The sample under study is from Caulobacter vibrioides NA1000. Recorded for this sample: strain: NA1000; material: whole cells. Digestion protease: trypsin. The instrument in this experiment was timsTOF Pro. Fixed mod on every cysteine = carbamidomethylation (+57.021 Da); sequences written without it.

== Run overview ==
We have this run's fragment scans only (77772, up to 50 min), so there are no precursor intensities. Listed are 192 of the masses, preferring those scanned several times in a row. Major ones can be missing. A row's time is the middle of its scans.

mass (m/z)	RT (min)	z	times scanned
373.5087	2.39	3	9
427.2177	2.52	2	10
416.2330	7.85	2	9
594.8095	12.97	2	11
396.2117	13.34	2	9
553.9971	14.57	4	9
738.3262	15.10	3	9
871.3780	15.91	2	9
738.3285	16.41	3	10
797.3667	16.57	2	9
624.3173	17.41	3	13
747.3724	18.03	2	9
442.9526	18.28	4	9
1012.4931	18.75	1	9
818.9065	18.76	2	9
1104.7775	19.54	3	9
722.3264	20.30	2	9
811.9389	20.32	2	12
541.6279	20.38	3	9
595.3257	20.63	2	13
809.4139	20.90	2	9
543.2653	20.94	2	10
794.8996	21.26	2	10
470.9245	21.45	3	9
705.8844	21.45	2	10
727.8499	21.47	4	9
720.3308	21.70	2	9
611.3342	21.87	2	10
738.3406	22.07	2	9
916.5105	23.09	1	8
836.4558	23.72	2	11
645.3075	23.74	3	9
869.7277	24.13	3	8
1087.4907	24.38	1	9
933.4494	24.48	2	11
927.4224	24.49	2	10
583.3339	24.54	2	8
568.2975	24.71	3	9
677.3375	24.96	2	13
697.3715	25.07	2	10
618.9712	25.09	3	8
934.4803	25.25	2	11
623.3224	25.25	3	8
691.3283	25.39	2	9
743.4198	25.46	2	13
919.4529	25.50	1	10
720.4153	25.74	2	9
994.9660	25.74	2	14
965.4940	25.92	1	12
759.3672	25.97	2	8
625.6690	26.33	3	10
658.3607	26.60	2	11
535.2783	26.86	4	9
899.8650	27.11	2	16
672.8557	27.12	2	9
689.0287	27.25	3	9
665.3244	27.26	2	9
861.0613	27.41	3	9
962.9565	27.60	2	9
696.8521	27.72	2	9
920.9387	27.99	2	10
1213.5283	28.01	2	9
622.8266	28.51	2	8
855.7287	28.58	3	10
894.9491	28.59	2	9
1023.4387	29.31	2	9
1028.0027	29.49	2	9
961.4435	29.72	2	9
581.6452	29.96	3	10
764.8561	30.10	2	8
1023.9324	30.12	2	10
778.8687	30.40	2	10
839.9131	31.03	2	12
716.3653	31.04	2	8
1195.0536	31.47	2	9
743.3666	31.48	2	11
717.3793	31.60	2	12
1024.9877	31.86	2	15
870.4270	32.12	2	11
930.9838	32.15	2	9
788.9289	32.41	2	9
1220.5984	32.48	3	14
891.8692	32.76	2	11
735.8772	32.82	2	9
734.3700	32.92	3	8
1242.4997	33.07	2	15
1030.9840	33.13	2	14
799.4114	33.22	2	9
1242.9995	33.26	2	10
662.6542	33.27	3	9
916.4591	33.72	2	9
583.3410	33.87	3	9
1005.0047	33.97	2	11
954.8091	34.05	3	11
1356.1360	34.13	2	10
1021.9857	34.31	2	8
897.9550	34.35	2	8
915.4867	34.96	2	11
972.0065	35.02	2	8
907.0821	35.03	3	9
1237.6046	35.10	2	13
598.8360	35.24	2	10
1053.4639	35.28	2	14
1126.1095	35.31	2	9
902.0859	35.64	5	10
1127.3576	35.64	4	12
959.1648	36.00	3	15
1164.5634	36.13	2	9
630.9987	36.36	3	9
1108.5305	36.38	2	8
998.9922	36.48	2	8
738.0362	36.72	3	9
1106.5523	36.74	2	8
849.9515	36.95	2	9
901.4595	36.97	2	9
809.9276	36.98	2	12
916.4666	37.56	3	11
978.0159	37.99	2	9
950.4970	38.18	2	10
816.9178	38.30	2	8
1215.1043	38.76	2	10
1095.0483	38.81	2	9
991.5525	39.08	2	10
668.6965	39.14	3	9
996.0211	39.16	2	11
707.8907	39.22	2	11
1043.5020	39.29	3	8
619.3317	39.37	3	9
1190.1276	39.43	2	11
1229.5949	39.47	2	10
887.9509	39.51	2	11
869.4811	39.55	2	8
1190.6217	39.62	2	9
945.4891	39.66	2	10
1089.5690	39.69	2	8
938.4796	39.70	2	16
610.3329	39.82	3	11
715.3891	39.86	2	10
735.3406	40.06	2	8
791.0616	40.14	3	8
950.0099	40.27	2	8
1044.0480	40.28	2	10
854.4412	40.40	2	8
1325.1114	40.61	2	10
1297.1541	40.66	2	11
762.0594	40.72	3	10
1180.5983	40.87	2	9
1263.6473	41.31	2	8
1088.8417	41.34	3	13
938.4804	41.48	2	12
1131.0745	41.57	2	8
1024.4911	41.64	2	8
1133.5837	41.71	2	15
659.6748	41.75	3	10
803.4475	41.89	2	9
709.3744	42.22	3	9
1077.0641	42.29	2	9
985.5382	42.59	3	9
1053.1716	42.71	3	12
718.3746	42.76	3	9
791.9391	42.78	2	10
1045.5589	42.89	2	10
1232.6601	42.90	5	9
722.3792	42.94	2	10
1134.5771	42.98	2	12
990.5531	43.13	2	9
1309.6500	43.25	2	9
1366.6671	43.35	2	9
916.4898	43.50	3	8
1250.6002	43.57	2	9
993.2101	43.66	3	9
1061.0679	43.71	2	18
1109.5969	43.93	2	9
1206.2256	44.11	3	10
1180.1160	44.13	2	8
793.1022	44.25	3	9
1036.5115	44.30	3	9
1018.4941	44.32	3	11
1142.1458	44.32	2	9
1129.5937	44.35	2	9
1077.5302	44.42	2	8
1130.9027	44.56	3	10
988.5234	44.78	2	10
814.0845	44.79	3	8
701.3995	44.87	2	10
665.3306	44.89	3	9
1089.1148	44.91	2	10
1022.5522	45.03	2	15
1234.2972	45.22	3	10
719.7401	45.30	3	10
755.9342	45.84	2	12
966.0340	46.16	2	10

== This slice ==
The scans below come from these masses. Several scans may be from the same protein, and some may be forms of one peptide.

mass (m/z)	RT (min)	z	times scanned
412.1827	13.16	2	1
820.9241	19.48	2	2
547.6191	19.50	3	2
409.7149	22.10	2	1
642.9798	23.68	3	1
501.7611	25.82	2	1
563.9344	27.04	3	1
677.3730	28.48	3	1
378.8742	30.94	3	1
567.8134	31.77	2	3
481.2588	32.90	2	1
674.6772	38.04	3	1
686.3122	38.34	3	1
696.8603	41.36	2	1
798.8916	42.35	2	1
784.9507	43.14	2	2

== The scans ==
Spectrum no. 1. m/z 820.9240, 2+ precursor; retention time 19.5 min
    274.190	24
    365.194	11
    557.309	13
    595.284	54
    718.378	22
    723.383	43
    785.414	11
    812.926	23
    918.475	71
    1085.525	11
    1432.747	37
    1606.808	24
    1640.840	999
Sequence: AHGVTEKPYTPADVR (0.99)
Source protein: M61 glycyl aminopeptidase (CCNA_02622, A0A0H3CCL1)
Interpreted peaks: 274.190 y2, 365.194 b4, 557.309 y5, 595.284 b6, 723.383 b7, 785.414 y14^2+, 918.475 y8, 1432.747 y13, 1640.840 p

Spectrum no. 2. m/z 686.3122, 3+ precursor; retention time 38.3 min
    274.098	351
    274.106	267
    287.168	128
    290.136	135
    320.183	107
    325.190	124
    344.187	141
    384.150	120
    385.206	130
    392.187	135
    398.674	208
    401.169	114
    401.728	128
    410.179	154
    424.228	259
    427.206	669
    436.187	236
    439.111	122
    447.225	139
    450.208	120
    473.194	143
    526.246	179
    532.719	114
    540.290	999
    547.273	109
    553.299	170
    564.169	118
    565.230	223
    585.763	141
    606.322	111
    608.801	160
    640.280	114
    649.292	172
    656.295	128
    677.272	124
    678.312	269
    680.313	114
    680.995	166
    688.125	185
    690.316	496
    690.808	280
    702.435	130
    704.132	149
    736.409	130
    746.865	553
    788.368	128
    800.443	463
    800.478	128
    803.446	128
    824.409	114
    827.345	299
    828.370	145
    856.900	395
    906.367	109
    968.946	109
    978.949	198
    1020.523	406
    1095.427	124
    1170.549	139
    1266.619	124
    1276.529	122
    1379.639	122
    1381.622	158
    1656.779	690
Sequence: TGDAGYLDEDGYLFIHDR (0.99)
Source protein: 3-methylmercaptopropionyl-CoA ligase (CCNA_01017, A0A0H3C6Y6)
Interpreted peaks: 274.106 b3, 344.187 y5^2+, 384.150 b5-18, 410.179 y3-17, 424.228 internal YLF, 427.206 y3, 540.290 y4, 565.230 b6, 678.312 b7, 680.313 p-18^3+, 690.316 y11^2+, 746.865 y12^2+, 800.443 y6, 856.900 y14^2+, 1020.523 y8, 1379.639 y11

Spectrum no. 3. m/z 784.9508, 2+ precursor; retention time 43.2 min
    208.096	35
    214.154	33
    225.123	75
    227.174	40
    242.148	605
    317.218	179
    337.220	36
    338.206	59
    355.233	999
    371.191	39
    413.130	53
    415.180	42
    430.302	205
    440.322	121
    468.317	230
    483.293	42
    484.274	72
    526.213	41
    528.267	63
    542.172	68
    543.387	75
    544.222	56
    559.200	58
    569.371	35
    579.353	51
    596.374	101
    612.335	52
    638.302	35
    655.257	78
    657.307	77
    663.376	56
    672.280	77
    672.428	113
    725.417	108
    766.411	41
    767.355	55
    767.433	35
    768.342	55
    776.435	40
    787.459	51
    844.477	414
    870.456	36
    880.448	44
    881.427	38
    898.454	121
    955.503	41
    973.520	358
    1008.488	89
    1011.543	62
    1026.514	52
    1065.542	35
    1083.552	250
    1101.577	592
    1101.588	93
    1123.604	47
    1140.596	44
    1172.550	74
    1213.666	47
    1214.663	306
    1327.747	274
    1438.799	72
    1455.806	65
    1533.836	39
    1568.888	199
Sequence: LQLIQEGDEILLGK (0.99)
Source protein: ferredoxin--NADP(+) reductase (CCNA_03314, A0A0H3CCT2)
Interpreted peaks: 214.154 a2, 225.123 b2-17, 227.174 internal LI, 242.148 b2, 317.218 y3, 337.220 b3-18, 338.206 b3-17, 355.233 b3, 371.191 internal IQE, 415.180 internal GDEI, 430.302 y4, 440.322 a4, 468.317 b4, 483.293 internal QLIQ, 484.274 internal LIQE, 543.387 y5, 579.353 b5-17, 596.374 b5, 672.428 y6, 725.417 b6, 776.435 p-17^2+, 787.459 y7, 844.477 y8, 880.448 b8-17, 955.503 y9-18, 973.520 y9, 1026.514 b9, 1101.577 y10, 1214.663 y11, 1327.747 y12, 1455.806 y13, 1568.888 p

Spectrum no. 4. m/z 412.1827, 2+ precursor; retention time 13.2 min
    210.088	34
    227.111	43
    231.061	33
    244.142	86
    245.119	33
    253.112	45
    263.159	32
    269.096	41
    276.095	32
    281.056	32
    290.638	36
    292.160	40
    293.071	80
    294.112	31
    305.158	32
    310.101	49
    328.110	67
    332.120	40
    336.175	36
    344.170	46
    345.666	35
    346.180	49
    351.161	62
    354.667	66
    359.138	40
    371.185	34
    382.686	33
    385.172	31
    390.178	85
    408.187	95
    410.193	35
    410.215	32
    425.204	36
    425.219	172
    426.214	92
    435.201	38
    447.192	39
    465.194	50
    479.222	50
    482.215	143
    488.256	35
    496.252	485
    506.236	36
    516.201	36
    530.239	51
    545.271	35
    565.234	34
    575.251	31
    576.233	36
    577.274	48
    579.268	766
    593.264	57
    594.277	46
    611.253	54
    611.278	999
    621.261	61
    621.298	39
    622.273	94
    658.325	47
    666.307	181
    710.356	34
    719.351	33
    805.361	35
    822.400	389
Sequence: DPDAYSR (0.99)
Source protein: ferredoxin--NADP(+) reductase (CCNA_03314, A0A0H3CCT2)
Interpreted peaks: 244.142 y2-18, 310.101 b3-18, 328.110 b3, 345.666 y6-18^2+, 354.667 y6^2+, 408.187 y3-17, 425.219 y3, 479.222 y4-17, 496.252 y4, 593.264 y5-18, 611.278 y5

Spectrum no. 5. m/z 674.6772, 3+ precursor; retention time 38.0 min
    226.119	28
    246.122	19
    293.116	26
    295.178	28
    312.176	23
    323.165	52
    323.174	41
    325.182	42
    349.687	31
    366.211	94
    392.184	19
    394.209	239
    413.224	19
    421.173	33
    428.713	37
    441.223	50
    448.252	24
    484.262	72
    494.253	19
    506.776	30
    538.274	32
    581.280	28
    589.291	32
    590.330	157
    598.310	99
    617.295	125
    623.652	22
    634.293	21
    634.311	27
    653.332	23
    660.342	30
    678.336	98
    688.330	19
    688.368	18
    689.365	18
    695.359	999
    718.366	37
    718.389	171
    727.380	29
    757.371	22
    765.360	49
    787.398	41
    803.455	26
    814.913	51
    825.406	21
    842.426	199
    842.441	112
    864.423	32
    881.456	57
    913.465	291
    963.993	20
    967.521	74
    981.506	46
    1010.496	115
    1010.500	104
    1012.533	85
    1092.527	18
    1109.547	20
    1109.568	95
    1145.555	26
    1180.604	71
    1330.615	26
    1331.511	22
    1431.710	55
Sequence: PGPAAPVQYEVAFPNATHR (0.99)
Source protein: M61 glycyl aminopeptidase (CCNA_02622, A0A0H3CCL1)
Interpreted peaks: 226.119 internal GPA, 293.116 internal YE, 295.178 a4, 312.176 y2, 323.174 b4, 366.211 a5, 392.184 internal YEV, 394.209 b5, 413.224 y3, 421.173 internal QYE, 484.262 y4, 506.776 y9^2+, 581.280 y5-17, 590.330 b7, 598.310 y5, 617.295 internal PVQYE, 678.336 y6-17, 695.359 y6, 718.389 b8, 814.913 y14^2+, 825.406 y7-17, 842.426 y7, 864.423 b9-17, 881.456 b9, 913.465 y8, 1010.496 b10, 1012.533 y9, 1092.527 b11-17, 1109.568 b11, 1180.604 b12

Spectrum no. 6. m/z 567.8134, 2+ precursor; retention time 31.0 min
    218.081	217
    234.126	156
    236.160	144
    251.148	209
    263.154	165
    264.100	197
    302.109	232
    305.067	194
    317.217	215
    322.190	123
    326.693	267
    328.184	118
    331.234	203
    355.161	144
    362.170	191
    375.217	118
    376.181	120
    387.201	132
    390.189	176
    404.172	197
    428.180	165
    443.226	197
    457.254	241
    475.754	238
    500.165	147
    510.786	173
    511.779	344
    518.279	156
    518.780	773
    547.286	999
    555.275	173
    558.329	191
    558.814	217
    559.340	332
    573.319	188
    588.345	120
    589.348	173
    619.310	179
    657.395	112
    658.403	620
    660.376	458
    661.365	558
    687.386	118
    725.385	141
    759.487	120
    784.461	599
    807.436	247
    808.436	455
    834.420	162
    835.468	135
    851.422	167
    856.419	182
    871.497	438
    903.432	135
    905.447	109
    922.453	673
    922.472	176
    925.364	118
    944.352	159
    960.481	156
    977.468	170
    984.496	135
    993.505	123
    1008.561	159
Sequence: VLDFIEKDR (0.99)
Source protein: 3-methylmercaptopropionyl-CoA ligase (CCNA_01017, A0A0H3C6Y6)
Interpreted peaks: 328.184 b3, 457.254 b4-18, 518.279 y8^2+, 547.286 y4, 558.814 p-18^2+, 588.345 b5, 660.376 y5, 807.436 y6, 905.447 y7-17, 922.472 y7

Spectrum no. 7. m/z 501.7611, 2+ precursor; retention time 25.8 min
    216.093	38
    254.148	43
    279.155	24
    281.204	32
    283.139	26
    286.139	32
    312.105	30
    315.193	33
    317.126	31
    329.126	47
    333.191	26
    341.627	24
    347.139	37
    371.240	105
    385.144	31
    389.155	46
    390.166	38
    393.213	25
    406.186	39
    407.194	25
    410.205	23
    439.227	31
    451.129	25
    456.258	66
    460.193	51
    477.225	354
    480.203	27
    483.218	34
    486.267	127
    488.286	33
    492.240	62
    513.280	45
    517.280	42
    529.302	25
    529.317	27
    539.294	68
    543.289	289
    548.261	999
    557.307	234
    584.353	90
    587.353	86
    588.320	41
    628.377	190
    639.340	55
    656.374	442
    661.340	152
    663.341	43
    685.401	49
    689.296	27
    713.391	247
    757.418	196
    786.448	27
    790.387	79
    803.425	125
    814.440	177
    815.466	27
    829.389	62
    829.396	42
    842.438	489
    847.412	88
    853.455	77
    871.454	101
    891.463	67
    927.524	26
Sequence: MNTLGDVPR (0.90)
Source protein: 3-methylmercaptopropionyl-CoA ligase (CCNA_01017, A0A0H3C6Y6)
Interpreted peaks: 286.139 internal LGD, 329.126 b3-18, 347.139 b3, 371.240 y3, 486.267 y4, 543.289 y5, 639.340 y6-17, 656.374 y6, 757.418 y7, 853.455 y8-18, 871.454 y8
Likely interfering peptide: LRGETVGEIAACAR, 3+, precursor 501.60. Ions: 406.186 y3, 456.258 b4, 477.225 y4, 548.261 y5, 557.307 b5, 661.340 y6, 713.391 b7, 790.387 y7, 842.438 b8, 847.412 y8

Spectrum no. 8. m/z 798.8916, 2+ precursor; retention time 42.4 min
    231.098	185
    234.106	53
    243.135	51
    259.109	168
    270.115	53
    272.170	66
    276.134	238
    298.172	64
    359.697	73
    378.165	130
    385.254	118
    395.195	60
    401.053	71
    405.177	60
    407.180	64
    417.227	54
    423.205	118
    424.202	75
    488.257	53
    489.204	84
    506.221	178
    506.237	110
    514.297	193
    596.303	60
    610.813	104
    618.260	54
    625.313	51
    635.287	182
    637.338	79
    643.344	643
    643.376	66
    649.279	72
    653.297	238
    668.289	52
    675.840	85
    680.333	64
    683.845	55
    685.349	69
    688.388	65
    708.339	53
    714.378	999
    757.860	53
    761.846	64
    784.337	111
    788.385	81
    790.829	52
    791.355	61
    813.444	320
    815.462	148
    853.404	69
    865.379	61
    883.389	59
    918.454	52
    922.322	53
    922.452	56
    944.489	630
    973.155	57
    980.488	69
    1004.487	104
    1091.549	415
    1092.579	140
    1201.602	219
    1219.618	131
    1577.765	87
Sequence: TEFQFMVAEELPR (0.99)
Source protein: phosphoenolpyruvate--protein phosphotransferase (ptsP, A0A0H3C823)
Interpreted peaks: 231.098 b2, 243.135 internal EL, 272.170 y2, 276.134 internal FQ, 378.165 b3, 385.254 y3, 405.177 internal EFQ, 423.205 internal FQF, 489.204 b4-17, 506.221 b4, 514.297 y4, 635.287 b5-18, 643.344 y5, 653.297 b5, 683.845 y11^2+, 714.378 y6, 784.337 b6, 813.444 y7, 865.379 b7-18, 883.389 b7, 944.489 y8, 1091.549 y9, 1201.602 y10-18, 1219.618 y10

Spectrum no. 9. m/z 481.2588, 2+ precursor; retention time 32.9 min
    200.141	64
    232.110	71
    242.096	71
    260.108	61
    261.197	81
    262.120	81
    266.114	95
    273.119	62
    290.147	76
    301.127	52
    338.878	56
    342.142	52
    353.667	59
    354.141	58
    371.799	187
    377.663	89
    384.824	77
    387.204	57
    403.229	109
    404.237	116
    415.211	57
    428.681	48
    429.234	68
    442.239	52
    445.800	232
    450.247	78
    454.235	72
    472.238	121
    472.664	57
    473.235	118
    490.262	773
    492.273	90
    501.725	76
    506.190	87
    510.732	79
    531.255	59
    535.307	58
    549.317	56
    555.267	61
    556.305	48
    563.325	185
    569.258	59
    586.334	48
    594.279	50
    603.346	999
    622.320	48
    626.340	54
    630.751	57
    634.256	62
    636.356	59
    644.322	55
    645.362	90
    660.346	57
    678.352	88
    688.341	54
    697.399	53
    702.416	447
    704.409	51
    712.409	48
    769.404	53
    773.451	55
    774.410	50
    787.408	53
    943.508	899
Sequence: QMVLSLDR (0.99)
Source protein: phosphoenolpyruvate--protein phosphotransferase (ptsP, A0A0H3C823)
Interpreted peaks: 232.110 a2, 242.096 b2-18, 260.108 b2, 273.119 y2-17, 290.147 y2, 342.142 b3-17, 403.229 y3, 429.234 internal LSLD, 473.235 y4-17, 490.262 y4, 603.346 y5, 702.416 y6, 769.404 b7-18, 787.408 b7

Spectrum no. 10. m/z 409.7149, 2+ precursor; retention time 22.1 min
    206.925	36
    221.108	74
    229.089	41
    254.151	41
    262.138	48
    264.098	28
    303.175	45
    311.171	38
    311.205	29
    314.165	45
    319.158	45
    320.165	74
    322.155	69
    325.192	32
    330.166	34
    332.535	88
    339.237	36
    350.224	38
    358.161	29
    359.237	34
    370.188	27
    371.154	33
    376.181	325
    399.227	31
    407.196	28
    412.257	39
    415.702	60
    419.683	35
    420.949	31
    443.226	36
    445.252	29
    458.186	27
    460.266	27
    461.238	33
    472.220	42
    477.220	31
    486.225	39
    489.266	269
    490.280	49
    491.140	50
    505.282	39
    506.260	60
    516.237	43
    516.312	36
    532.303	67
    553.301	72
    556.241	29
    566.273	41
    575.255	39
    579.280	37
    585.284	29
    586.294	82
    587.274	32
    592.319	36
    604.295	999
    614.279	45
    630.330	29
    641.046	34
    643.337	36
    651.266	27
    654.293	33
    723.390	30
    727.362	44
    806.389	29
Sequence: TLDLGGDK (0.99)
Source protein: phosphoenolpyruvate--protein phosphotransferase (ptsP, A0A0H3C823)
Interpreted peaks: 262.138 y2, 319.158 y3, 330.166 b3, 376.181 y4, 489.266 y5, 586.294 y6-18, 587.274 y6-17, 604.295 y6

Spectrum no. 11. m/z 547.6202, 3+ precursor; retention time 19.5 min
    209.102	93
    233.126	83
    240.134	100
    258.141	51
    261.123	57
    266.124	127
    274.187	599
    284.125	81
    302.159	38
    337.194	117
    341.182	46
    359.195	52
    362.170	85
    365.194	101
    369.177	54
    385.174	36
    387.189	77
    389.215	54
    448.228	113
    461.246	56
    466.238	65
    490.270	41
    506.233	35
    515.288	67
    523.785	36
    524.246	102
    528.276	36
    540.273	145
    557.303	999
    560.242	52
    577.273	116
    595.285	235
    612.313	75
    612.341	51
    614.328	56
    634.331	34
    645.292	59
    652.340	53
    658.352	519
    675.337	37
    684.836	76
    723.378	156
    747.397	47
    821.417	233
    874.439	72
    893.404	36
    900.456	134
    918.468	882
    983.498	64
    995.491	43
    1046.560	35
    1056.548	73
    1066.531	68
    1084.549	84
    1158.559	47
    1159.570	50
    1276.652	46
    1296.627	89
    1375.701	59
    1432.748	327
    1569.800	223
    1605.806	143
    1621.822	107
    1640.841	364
The same neutral mass as scan 1, at another charge and at about the same time. Recurring here: scan 1's b4, b6, b7, y2, y5, y8 and y13.
Sequence: AHGVTEKPYTPADVR (0.99)
Source protein: M61 glycyl aminopeptidase (CCNA_02622, A0A0H3CCL1)
Interpreted peaks: 209.102 b2, 233.126 internal PY-28, 261.123 internal PY, 266.124 b3, 274.187 y2, 284.125 internal PAD, 341.182 internal TEK-18, 359.195 internal TEK, 362.170 internal PYT, 365.194 b4, 385.174 internal TPAD, 387.189 internal GVTE, 389.215 y3, 448.228 b5-18, 466.238 b5, 523.785 y9^2+, 540.273 y5-17, 557.303 y5, 577.273 b6-18, 595.285 b6, 645.292 internal PYTPAD, 658.352 y6, 723.378 b7, 821.417 y7, 900.456 y8-18, 918.468 y8, 983.498 b9, 1046.560 y9, 1056.548 a10, 1066.531 b10-18, 1084.549 b10, 1276.652 y11, 1432.748 y13, 1569.800 y14, 1640.841 p

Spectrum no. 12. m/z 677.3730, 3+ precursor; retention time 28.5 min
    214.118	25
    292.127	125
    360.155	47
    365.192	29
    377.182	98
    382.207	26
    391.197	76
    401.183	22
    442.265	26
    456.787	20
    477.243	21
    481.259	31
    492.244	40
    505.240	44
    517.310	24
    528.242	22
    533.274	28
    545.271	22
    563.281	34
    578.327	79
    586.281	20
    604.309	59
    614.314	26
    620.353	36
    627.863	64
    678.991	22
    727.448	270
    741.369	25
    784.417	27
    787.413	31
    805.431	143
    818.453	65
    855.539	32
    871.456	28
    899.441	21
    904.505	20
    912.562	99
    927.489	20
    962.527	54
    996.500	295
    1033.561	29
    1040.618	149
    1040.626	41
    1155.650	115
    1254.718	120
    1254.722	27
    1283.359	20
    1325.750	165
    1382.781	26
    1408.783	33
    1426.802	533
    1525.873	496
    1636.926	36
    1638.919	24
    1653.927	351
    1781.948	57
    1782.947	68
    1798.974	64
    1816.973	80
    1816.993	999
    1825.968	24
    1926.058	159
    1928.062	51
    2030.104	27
Sequence: NVYQVTAVDGAGKPLKVDR (0.99)
Source protein: M61 glycyl aminopeptidase (CCNA_02622, A0A0H3CCL1)
Interpreted peaks: 214.118 b2, 292.127 internal YQ, 360.155 b3-17, 377.182 b3, 391.197 internal VYQ, 456.787 y8^2+, 477.243 a4, 492.244 internal YQVT, 505.240 b4, 517.310 y4, 578.327 y11^2+, 604.309 b5, 627.863 y12^2+, 727.448 y6, 855.539 y7, 912.562 y8, 1040.618 y10, 1155.650 y11, 1254.718 y12, 1325.750 y13, 1408.783 y14-18, 1426.802 y14, 1525.873 y15, 1653.927 y16, 1798.974 y17-18, 1816.993 y17, 2030.104 p
Likely interfering peptide: QVHAALANVGAPDAEAAPTPK, 3+, precursor 676.69. Ions: 365.192 b3, 442.265 y4, 620.353 b6, 784.417 y8, 805.431 b8, 899.441 y9, 904.505 b9, 996.500 y10

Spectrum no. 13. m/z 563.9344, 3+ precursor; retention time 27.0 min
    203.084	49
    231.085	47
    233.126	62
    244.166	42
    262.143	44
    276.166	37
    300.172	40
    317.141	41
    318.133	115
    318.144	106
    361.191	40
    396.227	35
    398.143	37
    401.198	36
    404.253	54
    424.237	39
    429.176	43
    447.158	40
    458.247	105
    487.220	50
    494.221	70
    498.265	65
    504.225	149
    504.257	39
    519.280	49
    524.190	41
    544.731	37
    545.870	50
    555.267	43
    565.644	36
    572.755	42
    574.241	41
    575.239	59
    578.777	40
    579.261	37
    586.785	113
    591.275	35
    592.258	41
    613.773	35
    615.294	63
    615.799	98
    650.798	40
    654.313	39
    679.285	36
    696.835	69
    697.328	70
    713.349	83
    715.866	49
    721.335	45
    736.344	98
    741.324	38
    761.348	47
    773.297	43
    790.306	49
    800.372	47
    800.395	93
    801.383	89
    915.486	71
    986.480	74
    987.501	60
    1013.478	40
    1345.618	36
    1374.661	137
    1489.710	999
Sequence: AEPYGWSVSGHDGTVK (0.99)
Source protein: M61 glycyl aminopeptidase (CCNA_02622, A0A0H3CCL1)
Interpreted peaks: 318.144 internal PYG, 404.253 y4, 504.225 internal PYGW, 519.280 y5, 586.785 y11^2+, 615.294 y12^2+, 696.835 y13^2+, 713.349 y7, 736.344 y14-18^2+, 800.395 y8, 986.480 y10, 1374.661 y13-18, 1489.710 y14

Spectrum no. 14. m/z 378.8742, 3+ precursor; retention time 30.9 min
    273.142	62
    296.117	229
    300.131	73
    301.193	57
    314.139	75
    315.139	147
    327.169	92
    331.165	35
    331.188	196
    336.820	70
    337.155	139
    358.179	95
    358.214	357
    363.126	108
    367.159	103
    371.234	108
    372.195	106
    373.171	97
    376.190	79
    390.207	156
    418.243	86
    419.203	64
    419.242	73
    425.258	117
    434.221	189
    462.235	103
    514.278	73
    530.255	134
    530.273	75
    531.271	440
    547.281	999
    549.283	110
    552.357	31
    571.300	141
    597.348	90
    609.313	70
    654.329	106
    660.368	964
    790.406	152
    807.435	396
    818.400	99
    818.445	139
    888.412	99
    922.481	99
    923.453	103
The same neutral mass as scan 6, in a different charge state and at about the same time. The peaks in common include that scan's y4, y5, y6 and y7.
Sequence: VLDFIEKDR (0.90)
Source protein: 3-methylmercaptopropionyl-CoA ligase (CCNA_01017, A0A0H3C6Y6)
Interpreted peaks: 373.171 internal EKD, 376.190 internal LDF, 418.243 y3, 530.255 y4-17, 547.281 y4, 660.368 y5, 790.406 y6-17, 807.435 y6, 922.481 y7

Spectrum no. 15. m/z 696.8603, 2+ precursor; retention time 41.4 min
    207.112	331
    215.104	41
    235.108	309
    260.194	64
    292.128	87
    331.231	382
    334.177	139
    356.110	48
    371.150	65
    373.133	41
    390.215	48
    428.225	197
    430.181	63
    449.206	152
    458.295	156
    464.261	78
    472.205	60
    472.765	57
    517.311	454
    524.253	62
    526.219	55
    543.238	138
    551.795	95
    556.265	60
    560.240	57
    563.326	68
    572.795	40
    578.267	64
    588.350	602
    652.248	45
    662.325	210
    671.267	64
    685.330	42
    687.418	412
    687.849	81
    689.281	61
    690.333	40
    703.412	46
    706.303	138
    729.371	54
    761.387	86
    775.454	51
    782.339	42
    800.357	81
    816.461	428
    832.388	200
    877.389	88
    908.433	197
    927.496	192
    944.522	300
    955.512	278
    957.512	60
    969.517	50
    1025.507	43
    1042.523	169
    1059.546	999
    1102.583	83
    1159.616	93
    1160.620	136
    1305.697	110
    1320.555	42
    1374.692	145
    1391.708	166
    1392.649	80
Sequence: SFVDQEVAWALK (0.99)
Source protein: phosphoenolpyruvate--protein phosphotransferase (ptsP, A0A0H3C823)
Interpreted peaks: 207.112 a2, 215.104 internal VD, 235.108 b2, 260.194 y2, 331.231 y3, 334.177 b3, 373.133 internal DQE, 449.206 b4, 472.205 internal VDQE, 472.765 y8^2+, 517.311 y4, 560.240 b5-17, 588.350 y5, 687.418 y6, 687.849 p-18^2+, 689.281 b6-17, 706.303 b6, 816.461 y7, 927.496 y8-17, 944.522 y8, 1042.523 y9-17, 1059.546 y9, 1305.697 y11

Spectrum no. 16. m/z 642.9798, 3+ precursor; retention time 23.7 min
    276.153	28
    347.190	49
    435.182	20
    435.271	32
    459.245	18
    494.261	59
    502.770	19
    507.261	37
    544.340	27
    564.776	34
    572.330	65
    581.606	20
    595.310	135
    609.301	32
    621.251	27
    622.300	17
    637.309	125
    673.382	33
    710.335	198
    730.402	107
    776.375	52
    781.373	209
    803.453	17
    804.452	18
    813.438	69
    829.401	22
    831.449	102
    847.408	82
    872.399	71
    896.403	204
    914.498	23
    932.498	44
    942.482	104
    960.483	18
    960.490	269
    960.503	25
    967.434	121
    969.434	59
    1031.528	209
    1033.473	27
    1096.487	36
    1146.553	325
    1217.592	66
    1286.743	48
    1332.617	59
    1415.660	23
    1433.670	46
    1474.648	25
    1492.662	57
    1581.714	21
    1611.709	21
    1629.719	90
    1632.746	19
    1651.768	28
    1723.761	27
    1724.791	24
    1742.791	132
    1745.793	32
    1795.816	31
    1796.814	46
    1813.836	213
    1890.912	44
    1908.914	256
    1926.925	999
Sequence: LALHHTGTEADADTFAEK (0.99)
Source protein: M61 glycyl aminopeptidase (CCNA_02622, A0A0H3CCL1)
Interpreted peaks: 276.153 y2, 347.190 y3, 435.271 b4, 459.245 internal ALHH, 494.261 y4, 507.261 b10-18^2+, 564.776 b11-18^2+, 572.330 b5, 581.606 y16^3+, 595.310 y5, 609.301 b12^2+, 637.309 p-17^3+, 673.382 b6, 710.335 y6, 730.402 b7, 781.373 y7, 803.453 a8, 804.452 a8 isotope, 813.438 b8-18, 831.449 b8, 896.403 y8, 932.498 a9, 942.482 b9-18, 960.490 b9, 967.434 y9, 1031.528 b10, 1096.487 y10, 1146.553 b11, 1217.592 b12, 1332.617 b13, 1415.660 b14-18, 1433.670 b14, 1474.648 y14-18, 1492.662 y14, 1611.709 y15-18, 1629.719 y15, 1651.768 b16, 1724.791 y16-18, 1742.791 y16, 1795.816 y17-18, 1796.814 y17-17, 1813.836 y17, 1926.925 p

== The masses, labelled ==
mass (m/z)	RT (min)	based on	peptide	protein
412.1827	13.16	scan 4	DPDAYSR	ferredoxin--NADP(+) reductase (A0A0H3CCT2)
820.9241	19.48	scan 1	AHGVTEKPYTPADVR	M61 glycyl aminopeptidase (A0A0H3CCL1)
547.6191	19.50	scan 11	AHGVTEKPYTPADVR	M61 glycyl aminopeptidase (A0A0H3CCL1)
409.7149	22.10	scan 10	TLDLGGDK	ptsP
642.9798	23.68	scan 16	LALHHTGTEADADTFAEK	M61 glycyl aminopeptidase (A0A0H3CCL1)
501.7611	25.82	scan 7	MNTLGDVPR	3-methylmercaptopropionyl-CoA ligase (A0A0H3C6Y6)
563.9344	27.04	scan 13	AEPYGWSVSGHDGTVK	M61 glycyl aminopeptidase (A0A0H3CCL1)
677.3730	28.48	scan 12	NVYQVTAVDGAGKPLKVDR	M61 glycyl aminopeptidase (A0A0H3CCL1)
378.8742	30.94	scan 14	VLDFIEKDR	3-methylmercaptopropionyl-CoA ligase (A0A0H3C6Y6)
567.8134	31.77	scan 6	VLDFIEKDR	3-methylmercaptopropionyl-CoA ligase (A0A0H3C6Y6)
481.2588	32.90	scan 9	QMVLSLDR	ptsP
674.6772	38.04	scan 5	PGPAAPVQYEVAFPNATHR	M61 glycyl aminopeptidase (A0A0H3CCL1)
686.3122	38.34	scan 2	TGDAGYLDEDGYLFIHDR	3-methylmercaptopropionyl-CoA ligase (A0A0H3C6Y6)
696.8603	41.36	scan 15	SFVDQEVAWALK	ptsP
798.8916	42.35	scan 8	TEFQFMVAEELPR	ptsP
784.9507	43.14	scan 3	LQLIQEGDEILLGK	ferredoxin--NADP(+) reductase (A0A0H3CCT2)

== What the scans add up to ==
- Scans 1, 5, 11, 12, 13 and 16: 5 peptides of M61 glycyl aminopeptidase (CCNA_02622, A0A0H3CCL1). These scans cover residues 24-42, 78-112, 216-233 and 437-451 of its 618 residues.
- Scans 2, 6, 7 and 14: 3 peptides of 3-methylmercaptopropionyl-CoA ligase (CCNA_01017, A0A0H3C6Y6). These scans cover residues 10-18, 252-260 and 403-420 of its 530 residues.
- Scans 3 and 4: 2 peptides of ferredoxin--NADP(+) reductase (CCNA_03314, A0A0H3CCT2). These scans cover residues 132-145 and 180-186 of its 310 residues.
- Scans 8, 9, 10 and 15: 4 peptides of phosphoenolpyruvate--protein phosphotransferase (ptsP, A0A0H3C823). These scans cover residues 476-488, 512-519, 583-594 and 714-721 of its 754 residues.